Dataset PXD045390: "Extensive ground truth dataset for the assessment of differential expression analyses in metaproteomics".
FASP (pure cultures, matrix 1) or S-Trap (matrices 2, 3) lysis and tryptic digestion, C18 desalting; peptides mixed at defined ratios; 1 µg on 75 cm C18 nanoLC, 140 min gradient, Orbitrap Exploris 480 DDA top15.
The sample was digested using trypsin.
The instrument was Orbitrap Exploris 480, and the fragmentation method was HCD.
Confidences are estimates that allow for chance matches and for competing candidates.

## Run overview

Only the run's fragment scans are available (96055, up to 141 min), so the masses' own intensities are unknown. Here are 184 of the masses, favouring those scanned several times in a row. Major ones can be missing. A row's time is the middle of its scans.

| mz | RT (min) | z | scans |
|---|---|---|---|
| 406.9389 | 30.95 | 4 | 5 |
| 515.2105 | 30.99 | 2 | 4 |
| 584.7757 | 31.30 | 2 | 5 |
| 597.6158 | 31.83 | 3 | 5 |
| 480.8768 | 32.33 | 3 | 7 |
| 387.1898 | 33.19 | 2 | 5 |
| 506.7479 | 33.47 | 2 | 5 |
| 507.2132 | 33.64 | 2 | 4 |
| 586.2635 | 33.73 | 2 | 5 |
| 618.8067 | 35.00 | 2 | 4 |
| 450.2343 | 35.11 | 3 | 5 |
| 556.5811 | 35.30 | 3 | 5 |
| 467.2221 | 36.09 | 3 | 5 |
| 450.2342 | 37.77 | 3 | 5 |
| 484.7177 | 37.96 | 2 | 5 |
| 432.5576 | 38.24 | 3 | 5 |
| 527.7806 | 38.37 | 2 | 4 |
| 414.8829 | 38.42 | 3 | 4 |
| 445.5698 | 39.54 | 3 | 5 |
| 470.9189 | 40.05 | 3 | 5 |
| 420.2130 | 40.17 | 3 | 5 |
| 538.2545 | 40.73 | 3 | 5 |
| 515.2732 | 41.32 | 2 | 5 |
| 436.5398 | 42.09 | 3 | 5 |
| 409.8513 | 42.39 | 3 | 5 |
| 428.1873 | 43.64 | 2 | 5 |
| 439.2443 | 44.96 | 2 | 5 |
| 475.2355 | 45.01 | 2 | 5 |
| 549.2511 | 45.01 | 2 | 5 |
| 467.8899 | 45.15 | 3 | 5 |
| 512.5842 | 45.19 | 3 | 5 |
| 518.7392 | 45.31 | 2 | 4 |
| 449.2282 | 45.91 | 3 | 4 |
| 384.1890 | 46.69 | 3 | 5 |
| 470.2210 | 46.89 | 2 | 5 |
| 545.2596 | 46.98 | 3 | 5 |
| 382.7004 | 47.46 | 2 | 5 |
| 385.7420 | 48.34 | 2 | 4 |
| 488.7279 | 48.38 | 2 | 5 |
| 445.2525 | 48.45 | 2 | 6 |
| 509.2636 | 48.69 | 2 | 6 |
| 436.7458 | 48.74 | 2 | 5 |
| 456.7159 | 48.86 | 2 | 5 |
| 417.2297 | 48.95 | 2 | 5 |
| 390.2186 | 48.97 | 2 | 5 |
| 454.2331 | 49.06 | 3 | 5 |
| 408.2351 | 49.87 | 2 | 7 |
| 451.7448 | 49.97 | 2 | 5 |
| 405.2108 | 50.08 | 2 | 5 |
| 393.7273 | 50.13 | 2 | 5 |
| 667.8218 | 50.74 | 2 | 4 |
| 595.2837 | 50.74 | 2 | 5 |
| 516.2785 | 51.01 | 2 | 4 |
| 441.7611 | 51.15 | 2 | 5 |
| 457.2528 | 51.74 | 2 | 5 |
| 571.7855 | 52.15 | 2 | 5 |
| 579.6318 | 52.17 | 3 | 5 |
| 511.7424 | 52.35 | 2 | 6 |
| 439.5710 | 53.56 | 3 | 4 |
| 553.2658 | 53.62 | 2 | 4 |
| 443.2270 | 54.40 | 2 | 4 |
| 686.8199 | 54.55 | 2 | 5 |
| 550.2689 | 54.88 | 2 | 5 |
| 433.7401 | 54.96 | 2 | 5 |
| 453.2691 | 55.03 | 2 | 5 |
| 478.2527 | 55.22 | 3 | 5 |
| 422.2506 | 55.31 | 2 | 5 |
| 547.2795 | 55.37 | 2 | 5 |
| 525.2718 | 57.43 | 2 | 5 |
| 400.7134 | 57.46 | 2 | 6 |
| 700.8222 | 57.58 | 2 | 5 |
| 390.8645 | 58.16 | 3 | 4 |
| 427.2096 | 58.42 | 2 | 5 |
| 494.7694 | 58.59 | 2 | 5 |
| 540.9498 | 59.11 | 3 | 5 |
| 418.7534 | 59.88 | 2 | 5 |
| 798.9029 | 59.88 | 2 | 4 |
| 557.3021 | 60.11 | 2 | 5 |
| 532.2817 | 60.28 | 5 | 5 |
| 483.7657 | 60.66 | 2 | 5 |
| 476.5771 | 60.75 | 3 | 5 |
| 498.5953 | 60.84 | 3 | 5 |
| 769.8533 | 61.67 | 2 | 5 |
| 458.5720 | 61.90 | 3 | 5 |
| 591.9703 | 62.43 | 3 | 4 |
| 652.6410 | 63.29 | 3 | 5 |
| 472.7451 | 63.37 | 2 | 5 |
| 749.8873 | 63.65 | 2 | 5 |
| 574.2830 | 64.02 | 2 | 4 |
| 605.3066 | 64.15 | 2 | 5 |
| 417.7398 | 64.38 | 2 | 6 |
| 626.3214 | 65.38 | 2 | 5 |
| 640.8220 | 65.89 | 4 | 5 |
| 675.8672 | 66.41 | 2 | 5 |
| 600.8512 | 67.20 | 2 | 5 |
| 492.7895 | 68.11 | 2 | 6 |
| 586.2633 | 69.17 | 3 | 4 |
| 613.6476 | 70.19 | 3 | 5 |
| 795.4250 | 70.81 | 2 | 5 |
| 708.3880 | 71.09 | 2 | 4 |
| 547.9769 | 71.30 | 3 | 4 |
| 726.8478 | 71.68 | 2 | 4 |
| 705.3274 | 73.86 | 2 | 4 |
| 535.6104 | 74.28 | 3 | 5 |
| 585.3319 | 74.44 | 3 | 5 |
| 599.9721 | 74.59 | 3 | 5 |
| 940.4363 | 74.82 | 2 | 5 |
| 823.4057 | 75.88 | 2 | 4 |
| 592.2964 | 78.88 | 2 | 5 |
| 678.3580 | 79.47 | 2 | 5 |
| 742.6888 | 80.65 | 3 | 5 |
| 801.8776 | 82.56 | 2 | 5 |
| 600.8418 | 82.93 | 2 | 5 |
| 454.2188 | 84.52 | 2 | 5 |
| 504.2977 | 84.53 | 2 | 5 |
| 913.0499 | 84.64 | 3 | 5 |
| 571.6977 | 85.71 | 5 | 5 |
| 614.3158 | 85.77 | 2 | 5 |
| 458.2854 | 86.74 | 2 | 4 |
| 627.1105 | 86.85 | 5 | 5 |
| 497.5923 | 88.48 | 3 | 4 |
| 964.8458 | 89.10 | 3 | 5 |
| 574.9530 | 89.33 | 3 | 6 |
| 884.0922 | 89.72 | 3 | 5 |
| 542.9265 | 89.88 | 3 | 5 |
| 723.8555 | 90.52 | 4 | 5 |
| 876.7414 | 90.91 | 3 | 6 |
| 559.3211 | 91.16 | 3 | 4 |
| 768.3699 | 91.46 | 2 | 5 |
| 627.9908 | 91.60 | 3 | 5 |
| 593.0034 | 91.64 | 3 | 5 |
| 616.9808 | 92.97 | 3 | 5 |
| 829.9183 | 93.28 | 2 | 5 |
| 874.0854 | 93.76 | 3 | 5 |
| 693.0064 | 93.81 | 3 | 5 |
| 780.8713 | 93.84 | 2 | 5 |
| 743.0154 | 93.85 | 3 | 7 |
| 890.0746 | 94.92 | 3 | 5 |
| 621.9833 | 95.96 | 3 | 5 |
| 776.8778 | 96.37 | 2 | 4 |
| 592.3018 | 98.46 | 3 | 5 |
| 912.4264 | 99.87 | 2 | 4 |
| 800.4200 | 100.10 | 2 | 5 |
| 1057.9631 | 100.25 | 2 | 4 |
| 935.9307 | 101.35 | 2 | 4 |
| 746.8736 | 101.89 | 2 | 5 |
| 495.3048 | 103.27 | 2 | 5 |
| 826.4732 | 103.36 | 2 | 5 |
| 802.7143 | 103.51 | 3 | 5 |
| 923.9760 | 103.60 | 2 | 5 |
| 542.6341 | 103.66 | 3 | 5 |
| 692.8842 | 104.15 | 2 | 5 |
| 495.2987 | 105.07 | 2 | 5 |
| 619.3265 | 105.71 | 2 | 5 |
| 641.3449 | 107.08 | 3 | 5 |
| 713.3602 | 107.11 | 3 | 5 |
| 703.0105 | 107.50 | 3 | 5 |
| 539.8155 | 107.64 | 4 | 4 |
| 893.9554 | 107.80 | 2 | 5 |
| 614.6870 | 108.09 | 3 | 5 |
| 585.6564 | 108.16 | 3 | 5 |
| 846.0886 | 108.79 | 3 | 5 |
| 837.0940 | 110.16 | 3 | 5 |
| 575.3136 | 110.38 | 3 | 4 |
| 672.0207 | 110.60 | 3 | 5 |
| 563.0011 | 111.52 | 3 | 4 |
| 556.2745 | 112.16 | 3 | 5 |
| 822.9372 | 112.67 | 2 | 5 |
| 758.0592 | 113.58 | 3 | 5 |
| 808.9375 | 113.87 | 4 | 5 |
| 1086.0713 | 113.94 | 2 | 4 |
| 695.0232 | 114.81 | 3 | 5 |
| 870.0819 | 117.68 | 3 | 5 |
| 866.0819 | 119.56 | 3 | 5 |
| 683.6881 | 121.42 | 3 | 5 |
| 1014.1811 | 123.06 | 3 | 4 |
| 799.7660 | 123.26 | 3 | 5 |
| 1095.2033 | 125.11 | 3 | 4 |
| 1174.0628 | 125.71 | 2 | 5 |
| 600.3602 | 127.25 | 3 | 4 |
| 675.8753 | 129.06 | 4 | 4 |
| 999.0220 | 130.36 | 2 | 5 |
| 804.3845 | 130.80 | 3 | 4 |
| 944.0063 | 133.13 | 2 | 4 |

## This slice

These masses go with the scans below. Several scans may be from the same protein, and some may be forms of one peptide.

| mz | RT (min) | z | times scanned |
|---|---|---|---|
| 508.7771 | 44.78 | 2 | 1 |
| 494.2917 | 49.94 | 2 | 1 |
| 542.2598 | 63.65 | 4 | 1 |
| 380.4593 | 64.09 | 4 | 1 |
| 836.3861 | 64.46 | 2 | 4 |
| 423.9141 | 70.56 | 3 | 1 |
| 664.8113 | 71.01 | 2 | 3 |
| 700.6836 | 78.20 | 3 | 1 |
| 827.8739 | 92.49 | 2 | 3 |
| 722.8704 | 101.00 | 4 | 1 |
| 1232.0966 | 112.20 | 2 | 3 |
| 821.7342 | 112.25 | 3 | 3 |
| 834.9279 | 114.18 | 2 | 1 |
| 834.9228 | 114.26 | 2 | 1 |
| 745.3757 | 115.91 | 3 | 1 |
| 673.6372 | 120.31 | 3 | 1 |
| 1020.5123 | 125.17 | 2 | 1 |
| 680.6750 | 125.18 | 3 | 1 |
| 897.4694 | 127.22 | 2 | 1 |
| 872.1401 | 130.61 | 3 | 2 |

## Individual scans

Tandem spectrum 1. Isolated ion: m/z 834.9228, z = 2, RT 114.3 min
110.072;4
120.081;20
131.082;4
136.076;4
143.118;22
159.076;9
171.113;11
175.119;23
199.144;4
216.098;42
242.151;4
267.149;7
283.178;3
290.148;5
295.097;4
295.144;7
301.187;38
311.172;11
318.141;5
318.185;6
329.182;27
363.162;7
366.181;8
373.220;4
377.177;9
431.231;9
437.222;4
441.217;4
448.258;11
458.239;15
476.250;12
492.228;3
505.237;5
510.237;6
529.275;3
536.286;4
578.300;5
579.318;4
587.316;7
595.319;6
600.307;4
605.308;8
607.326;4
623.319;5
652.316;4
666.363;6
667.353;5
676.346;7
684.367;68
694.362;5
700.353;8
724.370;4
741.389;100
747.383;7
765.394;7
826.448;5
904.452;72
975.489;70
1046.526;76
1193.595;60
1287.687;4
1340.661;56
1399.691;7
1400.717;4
Putative peptide: SAGIFFAAYGPPISDR
How sure: 99%
Also possible: n/a
Protein: Lipoprotein (RL1109, Q1MKA0, Rhizobium johnstonii)
Labelled peaks: 120.081 immonium F; 131.082 a2; 136.076 immonium Y; 143.118 int GI-28; 159.076 b2; 171.113 int GI; 175.119 y1; 216.098 b3; 242.151 int AGI; 267.149 int FF-28; 290.148 y2; 295.144 int FF; 301.187 a4; 311.172 b4-18; 329.182 b4; 366.181 int FFA; 377.177 y3; 448.258 a5; 458.239 b5-18; 476.250 b5; 587.316 y5; 595.319 a6; 605.308 b6-18; 623.319 b6; 666.363 y6-18; 676.346 b7-18; 684.367 y6; 694.362 b7; 741.389 y7; 747.383 b8-18; 765.394 b8; 904.452 y8; 975.489 y9; 1046.526 y10; 1193.595 y11; 1340.661 y12

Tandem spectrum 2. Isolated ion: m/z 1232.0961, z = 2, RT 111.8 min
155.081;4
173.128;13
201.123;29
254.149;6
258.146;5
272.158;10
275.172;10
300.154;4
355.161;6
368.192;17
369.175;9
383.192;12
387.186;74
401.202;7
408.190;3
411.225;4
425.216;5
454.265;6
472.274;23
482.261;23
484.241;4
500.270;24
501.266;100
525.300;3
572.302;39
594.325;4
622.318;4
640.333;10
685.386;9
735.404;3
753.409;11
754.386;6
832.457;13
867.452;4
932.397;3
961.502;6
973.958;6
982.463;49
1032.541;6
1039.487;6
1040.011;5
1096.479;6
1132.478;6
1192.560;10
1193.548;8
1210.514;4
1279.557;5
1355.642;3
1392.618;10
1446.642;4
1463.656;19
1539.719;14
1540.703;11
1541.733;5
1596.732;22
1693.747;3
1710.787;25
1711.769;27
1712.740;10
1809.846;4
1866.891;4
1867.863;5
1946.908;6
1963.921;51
Putative peptide: TVADIPGVNGPSYC(+57.02)AEFLAPEQK
How sure: 99%
Also possible: n/a
Protein: Lipoprotein (RL1109, Q1MKA0, Rhizobium johnstonii)
Labelled peaks: 155.081 int PG; 173.128 a2; 201.123 b2; 254.149 b3-18; 258.146 y2-17; 272.158 b3; 275.172 y2; 300.154 int ADI; 355.161 int PEQ; 368.192 int PGVN; 369.175 b4-18; 383.192 int DIPG; 387.186 b4; 411.225 int LAPE; 425.216 int PGVNG; 472.274 a5; 482.261 b5-18; 484.241 y4-17; 500.270 b5; 501.266 y4; 572.302 y5; 685.386 y6; 735.404 b8-18; 753.409 b8; 832.457 y7; 867.452 b9; 961.502 y8; 973.958 y18-17^2; 982.463 y18^2; 1032.541 y9; 1192.560 y10; 1355.642 y11; 1539.719 y13; 1596.732 y14; 1693.747 y15-17; 1710.787 y15; 1809.846 y16; 1866.891 y17; 1946.908 y18-17; 1963.921 y18

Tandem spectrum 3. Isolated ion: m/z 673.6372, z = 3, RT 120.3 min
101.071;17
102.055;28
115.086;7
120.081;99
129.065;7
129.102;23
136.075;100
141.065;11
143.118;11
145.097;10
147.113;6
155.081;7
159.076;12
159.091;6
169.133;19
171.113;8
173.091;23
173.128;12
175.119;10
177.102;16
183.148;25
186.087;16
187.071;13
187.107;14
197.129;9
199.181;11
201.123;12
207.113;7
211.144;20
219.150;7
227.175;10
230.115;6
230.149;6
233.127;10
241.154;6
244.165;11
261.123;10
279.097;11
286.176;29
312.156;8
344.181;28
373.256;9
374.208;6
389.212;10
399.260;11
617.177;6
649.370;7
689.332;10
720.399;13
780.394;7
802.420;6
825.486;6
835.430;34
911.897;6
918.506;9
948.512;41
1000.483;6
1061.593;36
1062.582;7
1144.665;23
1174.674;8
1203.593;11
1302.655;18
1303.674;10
Putative peptide: unassigned
Part of the spectrum fits: TAILLDAFLNQK, charge 2, m/z 673.89; its peaks: 147.113 y1; 173.091 b2; 286.176 b3; 389.212 y3; 399.260 b4; 649.370 y5; 720.399 y6; 835.430 y7; 948.512 y8; 1061.593 y9

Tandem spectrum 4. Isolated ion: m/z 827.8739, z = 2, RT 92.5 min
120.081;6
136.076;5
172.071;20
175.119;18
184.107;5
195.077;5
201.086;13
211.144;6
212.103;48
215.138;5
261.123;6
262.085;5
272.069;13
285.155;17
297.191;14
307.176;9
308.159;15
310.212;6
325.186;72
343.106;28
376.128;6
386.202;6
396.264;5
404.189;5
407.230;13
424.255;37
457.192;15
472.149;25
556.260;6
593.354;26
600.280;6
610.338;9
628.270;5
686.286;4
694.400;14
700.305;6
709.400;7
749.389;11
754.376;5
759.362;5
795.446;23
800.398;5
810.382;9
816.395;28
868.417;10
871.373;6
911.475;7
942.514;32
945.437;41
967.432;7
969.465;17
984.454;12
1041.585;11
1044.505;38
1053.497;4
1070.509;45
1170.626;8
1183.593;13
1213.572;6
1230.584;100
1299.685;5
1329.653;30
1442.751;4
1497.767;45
Putative peptide: C(+57.02)Q(-17.03)AEITTNSDYTIR
How sure: 75%
Also possible: anything else, 25%
Protein: Lipoprotein (RL1109, Q1MKA0, Rhizobium johnstonii), if the peptide is right
Labelled peaks: 136.076 immonium Y; 175.119 y1; 272.069 b2; 343.106 b3; 472.149 b4; 686.286 b6; 754.376 y6; 868.417 y7; 969.465 y8; 1070.509 y9; 1183.593 y10

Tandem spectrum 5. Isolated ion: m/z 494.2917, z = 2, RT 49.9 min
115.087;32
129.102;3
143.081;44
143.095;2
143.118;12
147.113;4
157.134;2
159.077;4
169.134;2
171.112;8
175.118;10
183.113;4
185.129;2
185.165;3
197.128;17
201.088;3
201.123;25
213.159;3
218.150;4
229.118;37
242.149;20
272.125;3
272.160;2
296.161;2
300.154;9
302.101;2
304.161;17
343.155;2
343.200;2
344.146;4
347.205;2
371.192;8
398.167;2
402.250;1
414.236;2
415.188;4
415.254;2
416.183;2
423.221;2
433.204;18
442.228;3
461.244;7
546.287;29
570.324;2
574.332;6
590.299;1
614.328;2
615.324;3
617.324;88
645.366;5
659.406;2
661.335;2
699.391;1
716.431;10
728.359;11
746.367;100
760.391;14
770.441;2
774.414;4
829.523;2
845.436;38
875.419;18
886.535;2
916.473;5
Putative peptide: SLAALKDAAK
How sure: 40%
Also possible: anything else, 60%
Protein: SIR2-like domain-containing protein (GGE16_004100, A0AAE2MNI3, Rhizobium leguminosarum), if the peptide is right
Labelled peaks: 129.102 y1-18; 147.113 y1; 183.113 b2-18; 201.123 b2; 218.150 y2; 272.160 b3; 343.200 b4; 716.431 y7; 770.441 b8
Likely interfering peptide: AAVEALEER, charge 2, m/z 494.26; its peaks: 143.081 b2; 175.118 y1; 242.149 b3; 304.161 y2; 371.192 b4; 433.204 y3; 442.228 b5; 546.287 y4; 617.324 y5; 746.367 y6; 845.436 y7; 916.473 y8

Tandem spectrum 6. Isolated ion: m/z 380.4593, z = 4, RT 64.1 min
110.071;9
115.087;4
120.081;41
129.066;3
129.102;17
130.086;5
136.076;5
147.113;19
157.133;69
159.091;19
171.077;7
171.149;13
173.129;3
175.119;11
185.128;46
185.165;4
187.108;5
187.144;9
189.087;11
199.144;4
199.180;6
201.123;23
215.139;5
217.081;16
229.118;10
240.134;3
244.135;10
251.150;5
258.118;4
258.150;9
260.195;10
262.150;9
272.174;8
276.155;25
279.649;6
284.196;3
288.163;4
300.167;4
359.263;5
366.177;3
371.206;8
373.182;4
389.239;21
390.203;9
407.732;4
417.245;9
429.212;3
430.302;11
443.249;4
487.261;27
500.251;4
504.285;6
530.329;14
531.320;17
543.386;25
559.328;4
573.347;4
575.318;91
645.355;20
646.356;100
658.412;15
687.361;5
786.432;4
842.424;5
Putative peptide: VVDIHLHAFPQSR
How sure: 99%
Also possible: n/a
Protein: histidine kinase (RL4132, Q1MBR2, Rhizobium johnstonii)
Labelled peaks: 110.071 immonium H; 120.081 immonium F; 171.149 a2; 175.119 y1; 199.144 b2; 244.135 y4^2; 262.150 y2; 373.182 y3-17; 407.732 b7^2; 443.249 b8^2; 487.261 y4; 687.361 y6-18; 842.424 y7

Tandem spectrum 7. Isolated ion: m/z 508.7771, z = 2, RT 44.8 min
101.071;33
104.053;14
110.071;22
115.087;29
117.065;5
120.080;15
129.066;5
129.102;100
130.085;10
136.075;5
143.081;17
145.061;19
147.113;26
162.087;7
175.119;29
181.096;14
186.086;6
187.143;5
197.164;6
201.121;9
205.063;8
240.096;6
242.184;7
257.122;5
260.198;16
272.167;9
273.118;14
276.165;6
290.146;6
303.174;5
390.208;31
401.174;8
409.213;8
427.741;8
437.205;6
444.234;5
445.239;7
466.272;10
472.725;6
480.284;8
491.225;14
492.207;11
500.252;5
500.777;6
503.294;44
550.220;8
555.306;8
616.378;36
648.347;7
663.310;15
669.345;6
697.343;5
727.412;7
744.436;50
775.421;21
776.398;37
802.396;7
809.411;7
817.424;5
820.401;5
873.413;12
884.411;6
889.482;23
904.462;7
Putative peptide: SGQQLLNTR
How sure: 99%
Also possible: n/a
Protein: histidine kinase (RL4132, Q1MBR2, Rhizobium johnstonii)
Labelled peaks: 101.071 immonium Q; 117.065 a2; 145.061 b2; 175.119 y1; 273.118 b3; 276.165 y2; 390.208 y3; 401.174 b4; 427.741 y7-18^2; 503.294 y4; 616.378 y5; 727.412 y6-17; 744.436 y6

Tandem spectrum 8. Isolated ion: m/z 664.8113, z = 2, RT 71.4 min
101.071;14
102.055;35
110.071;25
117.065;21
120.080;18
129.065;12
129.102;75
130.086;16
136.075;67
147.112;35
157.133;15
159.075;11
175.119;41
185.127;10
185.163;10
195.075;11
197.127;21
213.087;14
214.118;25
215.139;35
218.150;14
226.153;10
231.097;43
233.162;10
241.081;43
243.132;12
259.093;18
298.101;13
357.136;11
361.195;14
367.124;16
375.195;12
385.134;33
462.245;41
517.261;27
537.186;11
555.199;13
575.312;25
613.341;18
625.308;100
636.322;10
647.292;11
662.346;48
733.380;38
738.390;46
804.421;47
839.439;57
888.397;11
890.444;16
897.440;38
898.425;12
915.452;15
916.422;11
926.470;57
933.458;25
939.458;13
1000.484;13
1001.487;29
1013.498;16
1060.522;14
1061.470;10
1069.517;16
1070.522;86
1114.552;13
Putative peptide: EEGSSTIYTWR
How sure: 99%
Also possible: n/a
Protein: Lipoprotein (RL1109, Q1MKA0, Rhizobium johnstonii)
Labelled peaks: 102.055 a1; 136.075 immonium Y; 175.119 y1; 197.127 int TI-18; 215.139 int TI; 231.097 a2; 241.081 b2-18; 259.093 b2; 298.101 b3-18; 361.195 y2; 385.134 b4-18; 462.245 y3; 625.308 y4; 738.390 y5; 839.439 y6; 926.470 y7; 1013.498 y8; 1070.522 y9

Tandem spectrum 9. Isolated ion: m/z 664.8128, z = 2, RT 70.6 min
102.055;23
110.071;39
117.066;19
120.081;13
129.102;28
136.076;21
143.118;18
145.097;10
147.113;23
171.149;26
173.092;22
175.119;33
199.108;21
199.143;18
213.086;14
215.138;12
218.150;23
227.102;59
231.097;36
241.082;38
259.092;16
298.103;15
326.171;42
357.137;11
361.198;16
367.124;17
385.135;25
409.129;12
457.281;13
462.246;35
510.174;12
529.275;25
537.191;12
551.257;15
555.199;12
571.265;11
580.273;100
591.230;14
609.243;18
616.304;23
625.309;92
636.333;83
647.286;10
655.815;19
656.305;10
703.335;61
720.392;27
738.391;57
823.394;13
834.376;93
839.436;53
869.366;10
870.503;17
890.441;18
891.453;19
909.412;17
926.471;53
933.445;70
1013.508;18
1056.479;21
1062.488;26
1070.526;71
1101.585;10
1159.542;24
Same precursor as scan 8. Shared peaks include that scan's y2, y3, y4, y5, y6, y7, y8 and y9.
Putative peptide: EEGSSTIYTWR
How sure: 99%
Also possible: n/a
Protein: Lipoprotein (RL1109, Q1MKA0, Rhizobium johnstonii)
Labelled peaks: 102.055 a1; 136.076 immonium Y; 175.119 y1; 231.097 a2; 241.082 b2-18; 259.092 b2; 298.103 b3-18; 361.198 y2; 385.135 b4-18; 462.246 y3; 591.230 b6; 625.309 y4; 738.391 y5; 839.436 y6; 926.471 y7; 1013.508 y8; 1070.526 y9

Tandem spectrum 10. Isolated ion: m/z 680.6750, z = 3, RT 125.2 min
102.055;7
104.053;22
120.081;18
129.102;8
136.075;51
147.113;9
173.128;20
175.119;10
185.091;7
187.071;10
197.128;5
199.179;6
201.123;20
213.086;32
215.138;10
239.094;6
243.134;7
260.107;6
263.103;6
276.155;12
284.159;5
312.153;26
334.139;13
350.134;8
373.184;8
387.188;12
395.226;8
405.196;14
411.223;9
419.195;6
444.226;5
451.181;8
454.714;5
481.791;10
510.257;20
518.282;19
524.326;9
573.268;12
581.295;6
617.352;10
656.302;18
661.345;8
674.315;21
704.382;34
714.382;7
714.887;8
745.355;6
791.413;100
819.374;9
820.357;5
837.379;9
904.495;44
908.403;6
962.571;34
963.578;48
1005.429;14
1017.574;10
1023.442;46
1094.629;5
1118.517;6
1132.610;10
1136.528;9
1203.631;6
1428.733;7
Putative peptide: QMIAETYADLLSSVIEEK
How sure: 99%
Also possible: n/a
Protein: Uncharacterized protein (RL1569, Q1MIZ6, Rhizobium johnstonii)
Labelled peaks: 102.055 immonium E; 104.053 immonium M; 129.102 y1-18; 136.075 immonium Y; 147.113 y1; 173.128 int LS-28; 187.071 int AD; 201.123 int LS; 215.138 int IE-28; 243.134 int IE; 260.107 b2; 276.155 y2; 350.134 int YAD; 373.184 b3; 387.188 y3-18; 405.196 y3; 444.226 b4; 451.181 int TYAD; 518.282 y4; 573.268 b5; 617.352 y5; 656.302 b6-18; 674.315 b6; 704.382 y6; 791.413 y7; 819.374 b7-18; 820.357 b7-17; 837.379 b7; 904.495 y8; 908.403 b8; 1005.429 b9-18; 1017.574 y9; 1023.442 b9; 1118.517 b10-18; 1132.610 y10; 1136.528 b10; 1203.631 y11

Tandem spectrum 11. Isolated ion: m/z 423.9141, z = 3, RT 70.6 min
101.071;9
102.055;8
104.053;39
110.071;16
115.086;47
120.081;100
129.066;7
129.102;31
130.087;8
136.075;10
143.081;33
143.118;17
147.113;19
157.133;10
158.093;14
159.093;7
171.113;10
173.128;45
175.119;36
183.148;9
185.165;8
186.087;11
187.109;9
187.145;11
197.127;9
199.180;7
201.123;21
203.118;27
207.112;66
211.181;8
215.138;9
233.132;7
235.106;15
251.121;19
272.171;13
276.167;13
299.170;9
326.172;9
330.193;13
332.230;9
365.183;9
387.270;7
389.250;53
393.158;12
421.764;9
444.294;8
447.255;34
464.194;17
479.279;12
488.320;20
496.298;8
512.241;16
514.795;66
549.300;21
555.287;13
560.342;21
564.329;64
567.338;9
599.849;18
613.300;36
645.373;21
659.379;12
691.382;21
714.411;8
Putative peptide: AAVADRLEGLVR
How sure: 99%
Also possible: n/a
Protein: histidine kinase (RL4132, Q1MBR2, Rhizobium johnstonii)
Labelled peaks: 102.055 immonium E; 115.086 a2; 143.081 b2; 158.093 y1-17; 175.119 y1; 387.270 y3; 421.764 y7^2; 444.294 y4; 479.279 y8^2; 514.795 y9^2; 564.329 y10^2; 599.849 y11^2
Likely interfering peptide: FMNAIMLDGKK, charge 3, m/z 423.22; its peaks: 147.113 y1; 332.230 y3; 393.158 b3; 447.255 y4; 464.194 b4; 560.342 y5; 691.382 y6

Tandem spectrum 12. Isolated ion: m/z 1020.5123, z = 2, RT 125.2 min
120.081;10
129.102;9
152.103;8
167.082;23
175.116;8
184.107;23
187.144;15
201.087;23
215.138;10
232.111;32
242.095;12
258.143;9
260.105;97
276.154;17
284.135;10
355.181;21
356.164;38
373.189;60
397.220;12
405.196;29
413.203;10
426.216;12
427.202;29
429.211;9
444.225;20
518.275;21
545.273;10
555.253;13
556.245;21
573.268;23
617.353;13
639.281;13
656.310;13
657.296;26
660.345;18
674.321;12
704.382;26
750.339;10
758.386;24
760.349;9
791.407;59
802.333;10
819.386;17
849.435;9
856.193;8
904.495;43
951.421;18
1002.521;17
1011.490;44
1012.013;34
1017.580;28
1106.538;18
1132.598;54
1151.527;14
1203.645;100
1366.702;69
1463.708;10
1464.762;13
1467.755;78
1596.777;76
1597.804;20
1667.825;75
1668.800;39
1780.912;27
The same neutral mass as scan 10, in a different charge state and at about the same time. Shared peaks include scan 10's y4, y5, y6, y7, y8, y9, y10 and y11.
Putative peptide: QMIAETYADLLSSVIEEK
How sure: 99%
Also possible: n/a
Protein: Uncharacterized protein (RL1569, Q1MIZ6, Rhizobium johnstonii)
Labelled peaks: 129.102 y1-18; 201.087 int AE; 232.111 a2; 242.095 b2-18; 258.143 y2-18; 260.105 b2; 276.154 y2; 355.181 b3-18; 356.164 b3-17; 373.189 b3; 405.196 y3; 426.216 b4-18; 427.202 b4-17; 444.225 b4; 518.275 y4; 545.273 a5; 555.253 b5-18; 556.245 b5-17; 573.268 b5; 617.353 y5; 656.310 b6-18; 657.296 b6-17; 674.321 b6; 704.382 y6; 791.407 y7; 904.495 y8; 1017.580 y9; 1132.598 y10; 1203.645 y11; 1366.702 y12; 1467.755 y13; 1596.777 y14; 1667.825 y15; 1780.912 y16

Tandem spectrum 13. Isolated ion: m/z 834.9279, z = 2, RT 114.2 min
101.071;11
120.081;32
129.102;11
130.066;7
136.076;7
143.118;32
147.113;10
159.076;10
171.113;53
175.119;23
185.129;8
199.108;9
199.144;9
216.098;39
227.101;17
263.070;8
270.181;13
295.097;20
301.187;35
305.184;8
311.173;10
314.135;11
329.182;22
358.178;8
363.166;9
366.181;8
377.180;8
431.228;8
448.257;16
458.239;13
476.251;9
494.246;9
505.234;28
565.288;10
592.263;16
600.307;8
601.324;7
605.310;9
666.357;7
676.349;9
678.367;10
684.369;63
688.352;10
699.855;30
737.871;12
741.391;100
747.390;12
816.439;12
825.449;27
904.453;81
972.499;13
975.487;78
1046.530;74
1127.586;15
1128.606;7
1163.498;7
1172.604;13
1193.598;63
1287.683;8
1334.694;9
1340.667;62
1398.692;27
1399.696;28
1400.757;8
Same precursor as scan 1 and at about the same time. Recurring here: scan 1's y3, y6, y7, y8, y9, y10, y11 and y12.
Putative peptide: SAGIFFAAYGPPISDR
How sure: 90%
Also possible: n/a
Protein: Lipoprotein (RL1109, Q1MKA0, Rhizobium johnstonii)
Labelled peaks: 120.081 immonium F; 136.076 immonium Y; 143.118 int GI-28; 159.076 b2; 171.113 int GI; 175.119 y1; 216.098 b3; 301.187 a4; 311.173 b4-18; 329.182 b4; 363.166 int AAYG; 366.181 int FFA; 377.180 y3; 448.257 a5; 458.239 b5-18; 476.251 b5; 605.310 b6-18; 666.357 y6-18; 676.349 b7-18; 684.369 y6; 741.391 y7; 747.390 b8-18; 904.453 y8; 975.487 y9; 1046.530 y10; 1193.598 y11; 1340.667 y12

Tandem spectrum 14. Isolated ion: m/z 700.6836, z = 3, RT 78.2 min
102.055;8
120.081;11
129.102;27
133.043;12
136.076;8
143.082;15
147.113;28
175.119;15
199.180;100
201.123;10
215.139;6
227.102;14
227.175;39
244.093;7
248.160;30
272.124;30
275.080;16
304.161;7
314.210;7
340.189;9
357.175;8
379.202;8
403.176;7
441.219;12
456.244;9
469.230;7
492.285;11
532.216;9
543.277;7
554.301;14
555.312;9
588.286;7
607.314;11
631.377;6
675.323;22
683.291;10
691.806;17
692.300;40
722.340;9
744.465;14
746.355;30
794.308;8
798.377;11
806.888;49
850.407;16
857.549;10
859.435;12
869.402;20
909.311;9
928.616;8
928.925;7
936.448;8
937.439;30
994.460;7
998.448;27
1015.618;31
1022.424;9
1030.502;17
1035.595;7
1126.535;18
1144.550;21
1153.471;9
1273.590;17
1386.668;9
Putative peptide: LLSSSPELENGNLASFHER
How sure: 99%
Also possible: n/a
Protein: histidine kinase (RL4132, Q1MBR2, Rhizobium johnstonii)
Labelled peaks: 102.055 immonium E; 120.081 immonium F; 175.119 y1; 199.180 a2; 201.123 int LS; 227.102 int PE; 227.175 b2; 244.093 int EN; 304.161 y2; 314.210 b3; 357.175 int LEN; 441.219 y3; 469.230 int PELE; 588.286 y4; 675.323 y5; 746.355 y6; 798.377 y14-17^2; 806.888 y14^2; 850.407 y15^2; 859.435 y7; 928.925 y17-17^2; 937.439 y17^2; 1030.502 y9; 1126.535 y10-18; 1144.550 y10; 1273.590 y11; 1386.668 y12
Likely interfering peptide: AAEISAILKDQIK, charge 2, m/z 700.41; its peaks: 143.082 b2; 147.113 y1; 272.124 b3; 543.277 b6; 631.377 y5; 744.465 y6; 857.549 y7; 1015.618 y9

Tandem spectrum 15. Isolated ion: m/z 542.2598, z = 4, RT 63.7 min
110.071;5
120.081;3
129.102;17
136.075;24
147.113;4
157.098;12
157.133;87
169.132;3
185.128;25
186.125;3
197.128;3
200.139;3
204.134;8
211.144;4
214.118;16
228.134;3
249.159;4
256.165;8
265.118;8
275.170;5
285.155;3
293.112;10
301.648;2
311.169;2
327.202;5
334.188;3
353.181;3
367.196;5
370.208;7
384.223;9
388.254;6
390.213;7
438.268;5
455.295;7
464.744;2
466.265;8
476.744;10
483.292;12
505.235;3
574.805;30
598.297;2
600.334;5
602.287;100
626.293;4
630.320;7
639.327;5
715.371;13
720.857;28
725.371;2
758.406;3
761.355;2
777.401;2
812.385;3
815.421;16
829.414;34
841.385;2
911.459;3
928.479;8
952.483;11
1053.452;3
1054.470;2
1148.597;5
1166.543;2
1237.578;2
Putative peptide: EGAVDDTGTTLIMHQGEVHR
How sure: 60%
Also possible: anything else, 40%
Protein: Uncharacterized protein (RL1569, Q1MIZ6, Rhizobium johnstonii), if the peptide is right
Labelled peaks: 110.071 immonium H; 725.371 y6
Likely interfering peptide: ALYEPVHGSAPDIAGK, charge 3, m/z 542.28; its peaks: 147.113 y1; 185.128 b2; 204.134 y2; 275.170 y3; 388.254 y4; 600.334 y6; 758.406 y8; 815.421 y9; 952.483 y10; 1237.578 b12

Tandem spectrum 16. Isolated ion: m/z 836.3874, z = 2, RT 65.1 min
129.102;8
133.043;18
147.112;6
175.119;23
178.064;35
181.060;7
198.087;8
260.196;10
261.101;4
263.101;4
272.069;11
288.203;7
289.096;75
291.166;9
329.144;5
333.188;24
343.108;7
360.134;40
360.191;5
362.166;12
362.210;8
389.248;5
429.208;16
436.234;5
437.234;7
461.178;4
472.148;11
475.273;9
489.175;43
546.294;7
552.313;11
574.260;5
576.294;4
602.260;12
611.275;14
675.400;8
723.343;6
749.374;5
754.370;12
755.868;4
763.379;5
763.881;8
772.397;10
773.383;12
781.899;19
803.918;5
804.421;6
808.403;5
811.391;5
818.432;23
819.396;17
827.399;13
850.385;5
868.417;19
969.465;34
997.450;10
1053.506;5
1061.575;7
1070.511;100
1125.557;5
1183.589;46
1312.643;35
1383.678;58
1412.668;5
Putative peptide: C(+57.02)QAEITTNSDYTIR
How sure: 99%
Also possible: n/a
Protein: Lipoprotein (RL1109, Q1MKA0, Rhizobium johnstonii)
Labelled peaks: 133.043 a1; 175.119 y1; 261.101 a2; 272.069 b2-17; 288.203 y2; 289.096 b2; 329.144 int QAE; 343.108 b3-17; 360.134 b3; 389.248 y3; 461.178 a4; 472.148 b4-17; 489.175 b4; 552.313 y4; 602.260 b5; 754.370 y6; 868.417 y7; 969.465 y8; 1070.511 y9; 1183.589 y10; 1312.643 y11; 1383.678 y12

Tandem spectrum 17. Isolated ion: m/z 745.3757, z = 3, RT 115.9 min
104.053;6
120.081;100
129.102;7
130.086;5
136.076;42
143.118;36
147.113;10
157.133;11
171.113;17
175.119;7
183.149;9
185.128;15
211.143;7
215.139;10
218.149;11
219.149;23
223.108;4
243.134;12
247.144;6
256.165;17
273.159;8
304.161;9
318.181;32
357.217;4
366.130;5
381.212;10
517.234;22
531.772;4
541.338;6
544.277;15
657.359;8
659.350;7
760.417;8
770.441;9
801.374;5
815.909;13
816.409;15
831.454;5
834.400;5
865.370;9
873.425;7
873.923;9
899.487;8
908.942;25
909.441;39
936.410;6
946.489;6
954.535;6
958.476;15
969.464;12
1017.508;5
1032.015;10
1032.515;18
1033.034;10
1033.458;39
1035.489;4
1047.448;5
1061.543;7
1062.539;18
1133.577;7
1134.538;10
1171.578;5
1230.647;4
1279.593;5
Putative peptide: GLFVADERDPAYELIYYAK isolated at M+1
How sure: 99%
Also possible: n/a
Protein: Uncharacterized protein (RL1569, Q1MIZ6, Rhizobium johnstonii)
Labelled peaks: 120.081 immonium F; 129.102 y1-18; 130.086 y1-17; 136.076 immonium Y; 143.118 a2; 147.113 y1; 171.113 b2; 215.139 int EL-28; 218.149 y2; 219.149 int FV-28; 243.134 int EL; 247.144 int FV; 318.181 b3; 381.212 y3; 531.772 y8^2; 544.277 y4; 657.359 y5; 770.441 y6; 815.909 y13^2; 816.409 y13^2 iso1; 873.425 y14^2; 873.923 y14^2 iso1; 899.487 y7; 908.942 y15^2; 909.441 y15^2 iso1; 958.476 y16^2; 1032.015 y17^2; 1032.515 y17^2 iso1; 1035.489 b18-17^2; 1062.539 y8; 1133.577 y9; 1171.578 b11; 1230.647 y10

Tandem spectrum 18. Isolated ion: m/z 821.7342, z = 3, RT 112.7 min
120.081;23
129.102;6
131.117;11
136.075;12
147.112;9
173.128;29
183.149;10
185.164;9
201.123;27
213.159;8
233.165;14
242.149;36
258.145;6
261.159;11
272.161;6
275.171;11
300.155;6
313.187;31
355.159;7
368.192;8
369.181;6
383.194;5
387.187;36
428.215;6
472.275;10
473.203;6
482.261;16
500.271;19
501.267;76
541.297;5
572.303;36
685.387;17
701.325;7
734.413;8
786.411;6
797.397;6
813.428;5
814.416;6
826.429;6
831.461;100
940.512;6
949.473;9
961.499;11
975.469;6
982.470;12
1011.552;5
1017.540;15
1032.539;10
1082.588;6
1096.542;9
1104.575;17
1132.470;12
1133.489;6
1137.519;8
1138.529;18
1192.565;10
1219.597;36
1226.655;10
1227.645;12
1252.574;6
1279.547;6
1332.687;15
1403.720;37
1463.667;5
Same neutral mass as scan 2, at another charge. Recurring here: that scan's y2, y4, y5, y6, y8, y9, y10 and y18^2.
Putative peptide: TVADIPGVNGPSYC(+57.02)AEFLAPEQK
How sure: 99%
Also possible: n/a
Protein: Lipoprotein (RL1109, Q1MKA0, Rhizobium johnstonii)
Labelled peaks: 120.081 immonium F; 129.102 y1-18; 136.075 immonium Y; 147.112 y1; 173.128 a2; 201.123 b2; 233.165 int FL-28; 258.145 y2-17; 261.159 int FL; 272.161 b3; 275.171 y2; 300.155 int ADI; 355.159 int PEQ; 368.192 int PGVN; 369.181 b4-18; 383.194 int DIPG; 387.187 b4; 472.275 a5; 482.261 b5-18; 500.271 b5; 501.267 y4; 572.303 y5; 685.387 y6; 961.499 y8; 982.470 y18^2; 1032.539 y9; 1192.565 y10

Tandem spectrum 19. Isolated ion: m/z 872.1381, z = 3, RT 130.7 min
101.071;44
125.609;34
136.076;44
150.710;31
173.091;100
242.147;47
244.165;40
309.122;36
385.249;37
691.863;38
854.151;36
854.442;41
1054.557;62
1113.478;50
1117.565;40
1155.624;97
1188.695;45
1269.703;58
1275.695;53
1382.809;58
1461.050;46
Putative peptide: no peptide assigned

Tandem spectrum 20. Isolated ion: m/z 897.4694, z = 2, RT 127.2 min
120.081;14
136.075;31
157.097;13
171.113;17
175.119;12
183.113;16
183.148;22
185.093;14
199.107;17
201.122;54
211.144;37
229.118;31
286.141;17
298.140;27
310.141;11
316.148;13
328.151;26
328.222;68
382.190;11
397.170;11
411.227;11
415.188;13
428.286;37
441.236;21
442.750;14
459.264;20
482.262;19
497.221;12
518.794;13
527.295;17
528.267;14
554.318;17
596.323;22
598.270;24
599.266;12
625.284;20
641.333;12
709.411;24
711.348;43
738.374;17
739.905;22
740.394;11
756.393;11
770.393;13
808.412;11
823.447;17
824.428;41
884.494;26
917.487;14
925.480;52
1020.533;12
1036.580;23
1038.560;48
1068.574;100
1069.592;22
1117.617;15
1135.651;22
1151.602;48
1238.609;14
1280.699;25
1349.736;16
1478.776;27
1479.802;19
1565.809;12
Putative peptide: EVSPTELLTDIHMPLV
How sure: 99%
Also possible: n/a
Protein: AraC family transcriptional regulator (RL2634, Q1MG01, Rhizobium johnstonii)
Labelled peaks: 201.122 a2; 229.118 b2; 286.141 int SPT; 298.140 b3-18; 310.141 int PTE-18; 316.148 b3; 328.151 int PTE; 328.222 y3; 382.190 int IHM; 441.236 int PTEL; 459.264 y4; 554.318 int PTELL; 596.323 y5; 625.284 b6-18; 709.411 y6; 738.374 b7-18; 739.905 y13^2; 824.428 y7; 925.480 y8; 1038.560 y9; 1280.699 y11; 1478.776 y13; 1565.809 y14

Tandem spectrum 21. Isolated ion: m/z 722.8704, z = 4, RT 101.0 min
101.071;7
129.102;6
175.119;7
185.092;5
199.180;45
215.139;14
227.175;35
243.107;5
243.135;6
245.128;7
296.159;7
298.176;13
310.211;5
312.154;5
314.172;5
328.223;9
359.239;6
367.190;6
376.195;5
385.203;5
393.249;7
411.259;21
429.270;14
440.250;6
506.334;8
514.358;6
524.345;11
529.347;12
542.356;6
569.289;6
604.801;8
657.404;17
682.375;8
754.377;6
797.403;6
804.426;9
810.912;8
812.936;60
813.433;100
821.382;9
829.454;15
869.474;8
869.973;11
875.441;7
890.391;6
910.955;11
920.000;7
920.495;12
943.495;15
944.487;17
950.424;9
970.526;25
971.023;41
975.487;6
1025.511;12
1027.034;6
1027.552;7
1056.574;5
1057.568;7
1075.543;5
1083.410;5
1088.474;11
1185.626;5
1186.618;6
Putative peptide: ELAALGGQVTQAELDALGAQHFTHSPAR
How sure: 90%
Also possible: n/a
Protein: diguanylate cyclase (RL2705, Q1MFS9, Rhizobium johnstonii)
Labelled peaks: 101.071 immonium Q; 175.119 y1; 215.139 a2; 243.135 b2; 296.159 b3-18; 314.172 b3; 604.801 y11^2; 754.377 y14^2; 797.403 y7-18; 810.912 y15^2; 875.441 y16^2; 910.955 y17^2; 1025.511 y19^2

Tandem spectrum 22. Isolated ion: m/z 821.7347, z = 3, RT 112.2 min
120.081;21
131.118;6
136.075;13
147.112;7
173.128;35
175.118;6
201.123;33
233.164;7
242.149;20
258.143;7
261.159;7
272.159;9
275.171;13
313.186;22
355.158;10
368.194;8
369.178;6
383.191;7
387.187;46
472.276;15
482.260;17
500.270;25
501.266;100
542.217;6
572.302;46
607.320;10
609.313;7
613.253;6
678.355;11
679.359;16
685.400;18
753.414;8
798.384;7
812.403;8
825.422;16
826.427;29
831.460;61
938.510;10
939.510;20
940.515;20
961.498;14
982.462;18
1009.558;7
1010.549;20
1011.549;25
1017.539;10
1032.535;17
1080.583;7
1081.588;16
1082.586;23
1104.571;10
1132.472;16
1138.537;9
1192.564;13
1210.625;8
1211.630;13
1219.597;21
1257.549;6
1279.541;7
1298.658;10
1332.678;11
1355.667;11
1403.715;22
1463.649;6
The same precursor as scan 18 and at about the same time. Shared peaks include that scan's y1, y2, y4, y5, y8, y9, y10 and y18^2.
Putative peptide: TVADIPGVNGPSYC(+57.02)AEFLAPEQK
How sure: 99%
Also possible: n/a
Protein: Lipoprotein (RL1109, Q1MKA0, Rhizobium johnstonii)
Labelled peaks: 120.081 immonium F; 136.075 immonium Y; 147.112 y1; 173.128 a2; 201.123 b2; 233.164 int FL-28; 258.143 y2-17; 261.159 int FL; 272.159 b3; 275.171 y2; 355.158 int PEQ; 368.194 int PGVN; 369.178 b4-18; 383.191 int DIPG; 387.187 b4; 472.276 a5; 482.260 b5-18; 500.270 b5; 501.266 y4; 572.302 y5; 753.414 b8; 961.498 y8; 982.462 y18^2; 1032.535 y9; 1192.564 y10
Likely interfering peptide: AGTGGSEAALFAGDLFR, charge 2, m/z 820.41; its peaks: 175.118 y1; 607.320 y5; 678.355 y6; 825.422 y7; 938.510 y8; 1080.583 y10

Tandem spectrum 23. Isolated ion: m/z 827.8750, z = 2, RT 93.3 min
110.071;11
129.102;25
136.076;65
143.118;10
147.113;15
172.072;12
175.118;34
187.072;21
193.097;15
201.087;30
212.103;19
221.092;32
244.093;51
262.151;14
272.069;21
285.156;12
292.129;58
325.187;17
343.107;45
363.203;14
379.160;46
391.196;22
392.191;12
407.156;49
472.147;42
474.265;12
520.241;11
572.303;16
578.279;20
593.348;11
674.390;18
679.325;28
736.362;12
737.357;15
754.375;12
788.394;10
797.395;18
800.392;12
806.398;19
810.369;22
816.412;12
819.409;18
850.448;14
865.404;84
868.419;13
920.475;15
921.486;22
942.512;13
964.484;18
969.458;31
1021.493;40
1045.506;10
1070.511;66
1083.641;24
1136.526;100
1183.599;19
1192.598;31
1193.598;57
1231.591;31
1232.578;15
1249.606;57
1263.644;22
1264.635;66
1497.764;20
Compared with scan 16, this peptide measures about 17.02 Da lighter. Shared peaks include scan 16's y1, y6, y7, y8, y9 and y10. Shifted by that mass: scan 16's b2 to 272.069, b3 to 343.107, b4 to 472.147.
Putative peptide: C(+57.02)Q(-17.03)AEITTNSDYTIR
How sure: 75%
Also possible: anything else, 25%
Protein: Lipoprotein (RL1109, Q1MKA0, Rhizobium johnstonii), if the peptide is right
Labelled peaks: 136.076 immonium Y; 175.118 y1; 272.069 b2; 343.107 b3; 472.147 b4; 736.362 y6-18; 737.357 y6-17; 754.375 y6; 868.419 y7; 969.458 y8; 1070.511 y9; 1183.599 y10

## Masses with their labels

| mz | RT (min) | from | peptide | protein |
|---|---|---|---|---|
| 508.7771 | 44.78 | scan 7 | SGQQLLNTR | histidine kinase (Q1MBR2) |
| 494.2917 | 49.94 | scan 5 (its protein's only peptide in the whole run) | SLAALKDAAK (only a guess) | SIR2-like domain-containing protein (A0AAE2MNI3), if the peptide is right (rests on one peptide) |
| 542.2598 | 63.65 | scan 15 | EGAVDDTGTTLIMHQGEVHR (uncertain) | Uncharacterized protein (Q1MIZ6), if the peptide is right |
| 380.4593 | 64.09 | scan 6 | VVDIHLHAFPQSR | histidine kinase (Q1MBR2) |
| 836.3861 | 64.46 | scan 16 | C(+57.02)QAEITTNSDYTIR | Lipoprotein (Q1MKA0) |
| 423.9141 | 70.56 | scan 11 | AAVADRLEGLVR | histidine kinase (Q1MBR2) |
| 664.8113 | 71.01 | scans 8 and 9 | EEGSSTIYTWR | Lipoprotein (Q1MKA0) |
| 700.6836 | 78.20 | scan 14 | LLSSSPELENGNLASFHER | histidine kinase (Q1MBR2) |
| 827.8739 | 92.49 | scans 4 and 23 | C(+57.02)Q(-17.03)AEITTNSDYTIR (uncertain) | Lipoprotein (Q1MKA0), if the peptide is right |
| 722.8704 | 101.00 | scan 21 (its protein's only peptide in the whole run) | ELAALGGQVTQAELDALGAQHFTHSPAR | diguanylate cyclase (Q1MFS9) (rests on one peptide) |
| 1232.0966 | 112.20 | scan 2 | TVADIPGVNGPSYC(+57.02)AEFLAPEQK | Lipoprotein (Q1MKA0) |
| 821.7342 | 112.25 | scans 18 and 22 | TVADIPGVNGPSYC(+57.02)AEFLAPEQK | Lipoprotein (Q1MKA0) |
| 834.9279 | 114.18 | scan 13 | SAGIFFAAYGPPISDR | Lipoprotein (Q1MKA0) |
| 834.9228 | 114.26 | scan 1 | SAGIFFAAYGPPISDR | Lipoprotein (Q1MKA0) |
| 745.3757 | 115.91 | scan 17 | GLFVADERDPAYELIYYAK isolated at M+1 | Uncharacterized protein (Q1MIZ6) |
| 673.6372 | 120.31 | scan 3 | unlabelled | - |
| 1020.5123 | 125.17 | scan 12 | QMIAETYADLLSSVIEEK | Uncharacterized protein (Q1MIZ6) |
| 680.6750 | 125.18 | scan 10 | QMIAETYADLLSSVIEEK | Uncharacterized protein (Q1MIZ6) |
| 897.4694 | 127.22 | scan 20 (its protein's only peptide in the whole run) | EVSPTELLTDIHMPLV | AraC family transcriptional regulator (Q1MG01) (rests on one peptide) |
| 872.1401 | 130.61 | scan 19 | unlabelled | - |

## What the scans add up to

- Scans 1, 2, 8, 9, 13, 16, 18 and 22: 4 peptides of Lipoprotein (RL1109, Q1MKA0, Rhizobium johnstonii). These scans cover residues 36-62, 96-109 and 113-135 of its 135 residues. Scans 4 and 23 may belong here too.
- Scans 6, 7, 11 and 14: 4 peptides of histidine kinase (RL4132, Q1MBR2, Rhizobium johnstonii). These scans cover residues 75-93, 111-119, 388-399 and 417-429 of its 550 residues.
- Scans 10, 12 and 17: 2 peptides of Uncharacterized protein (RL1569, Q1MIZ6, Rhizobium johnstonii). These scans cover residues 131-148 and 172-190 of its 393 residues. Scan 15 may belong here too.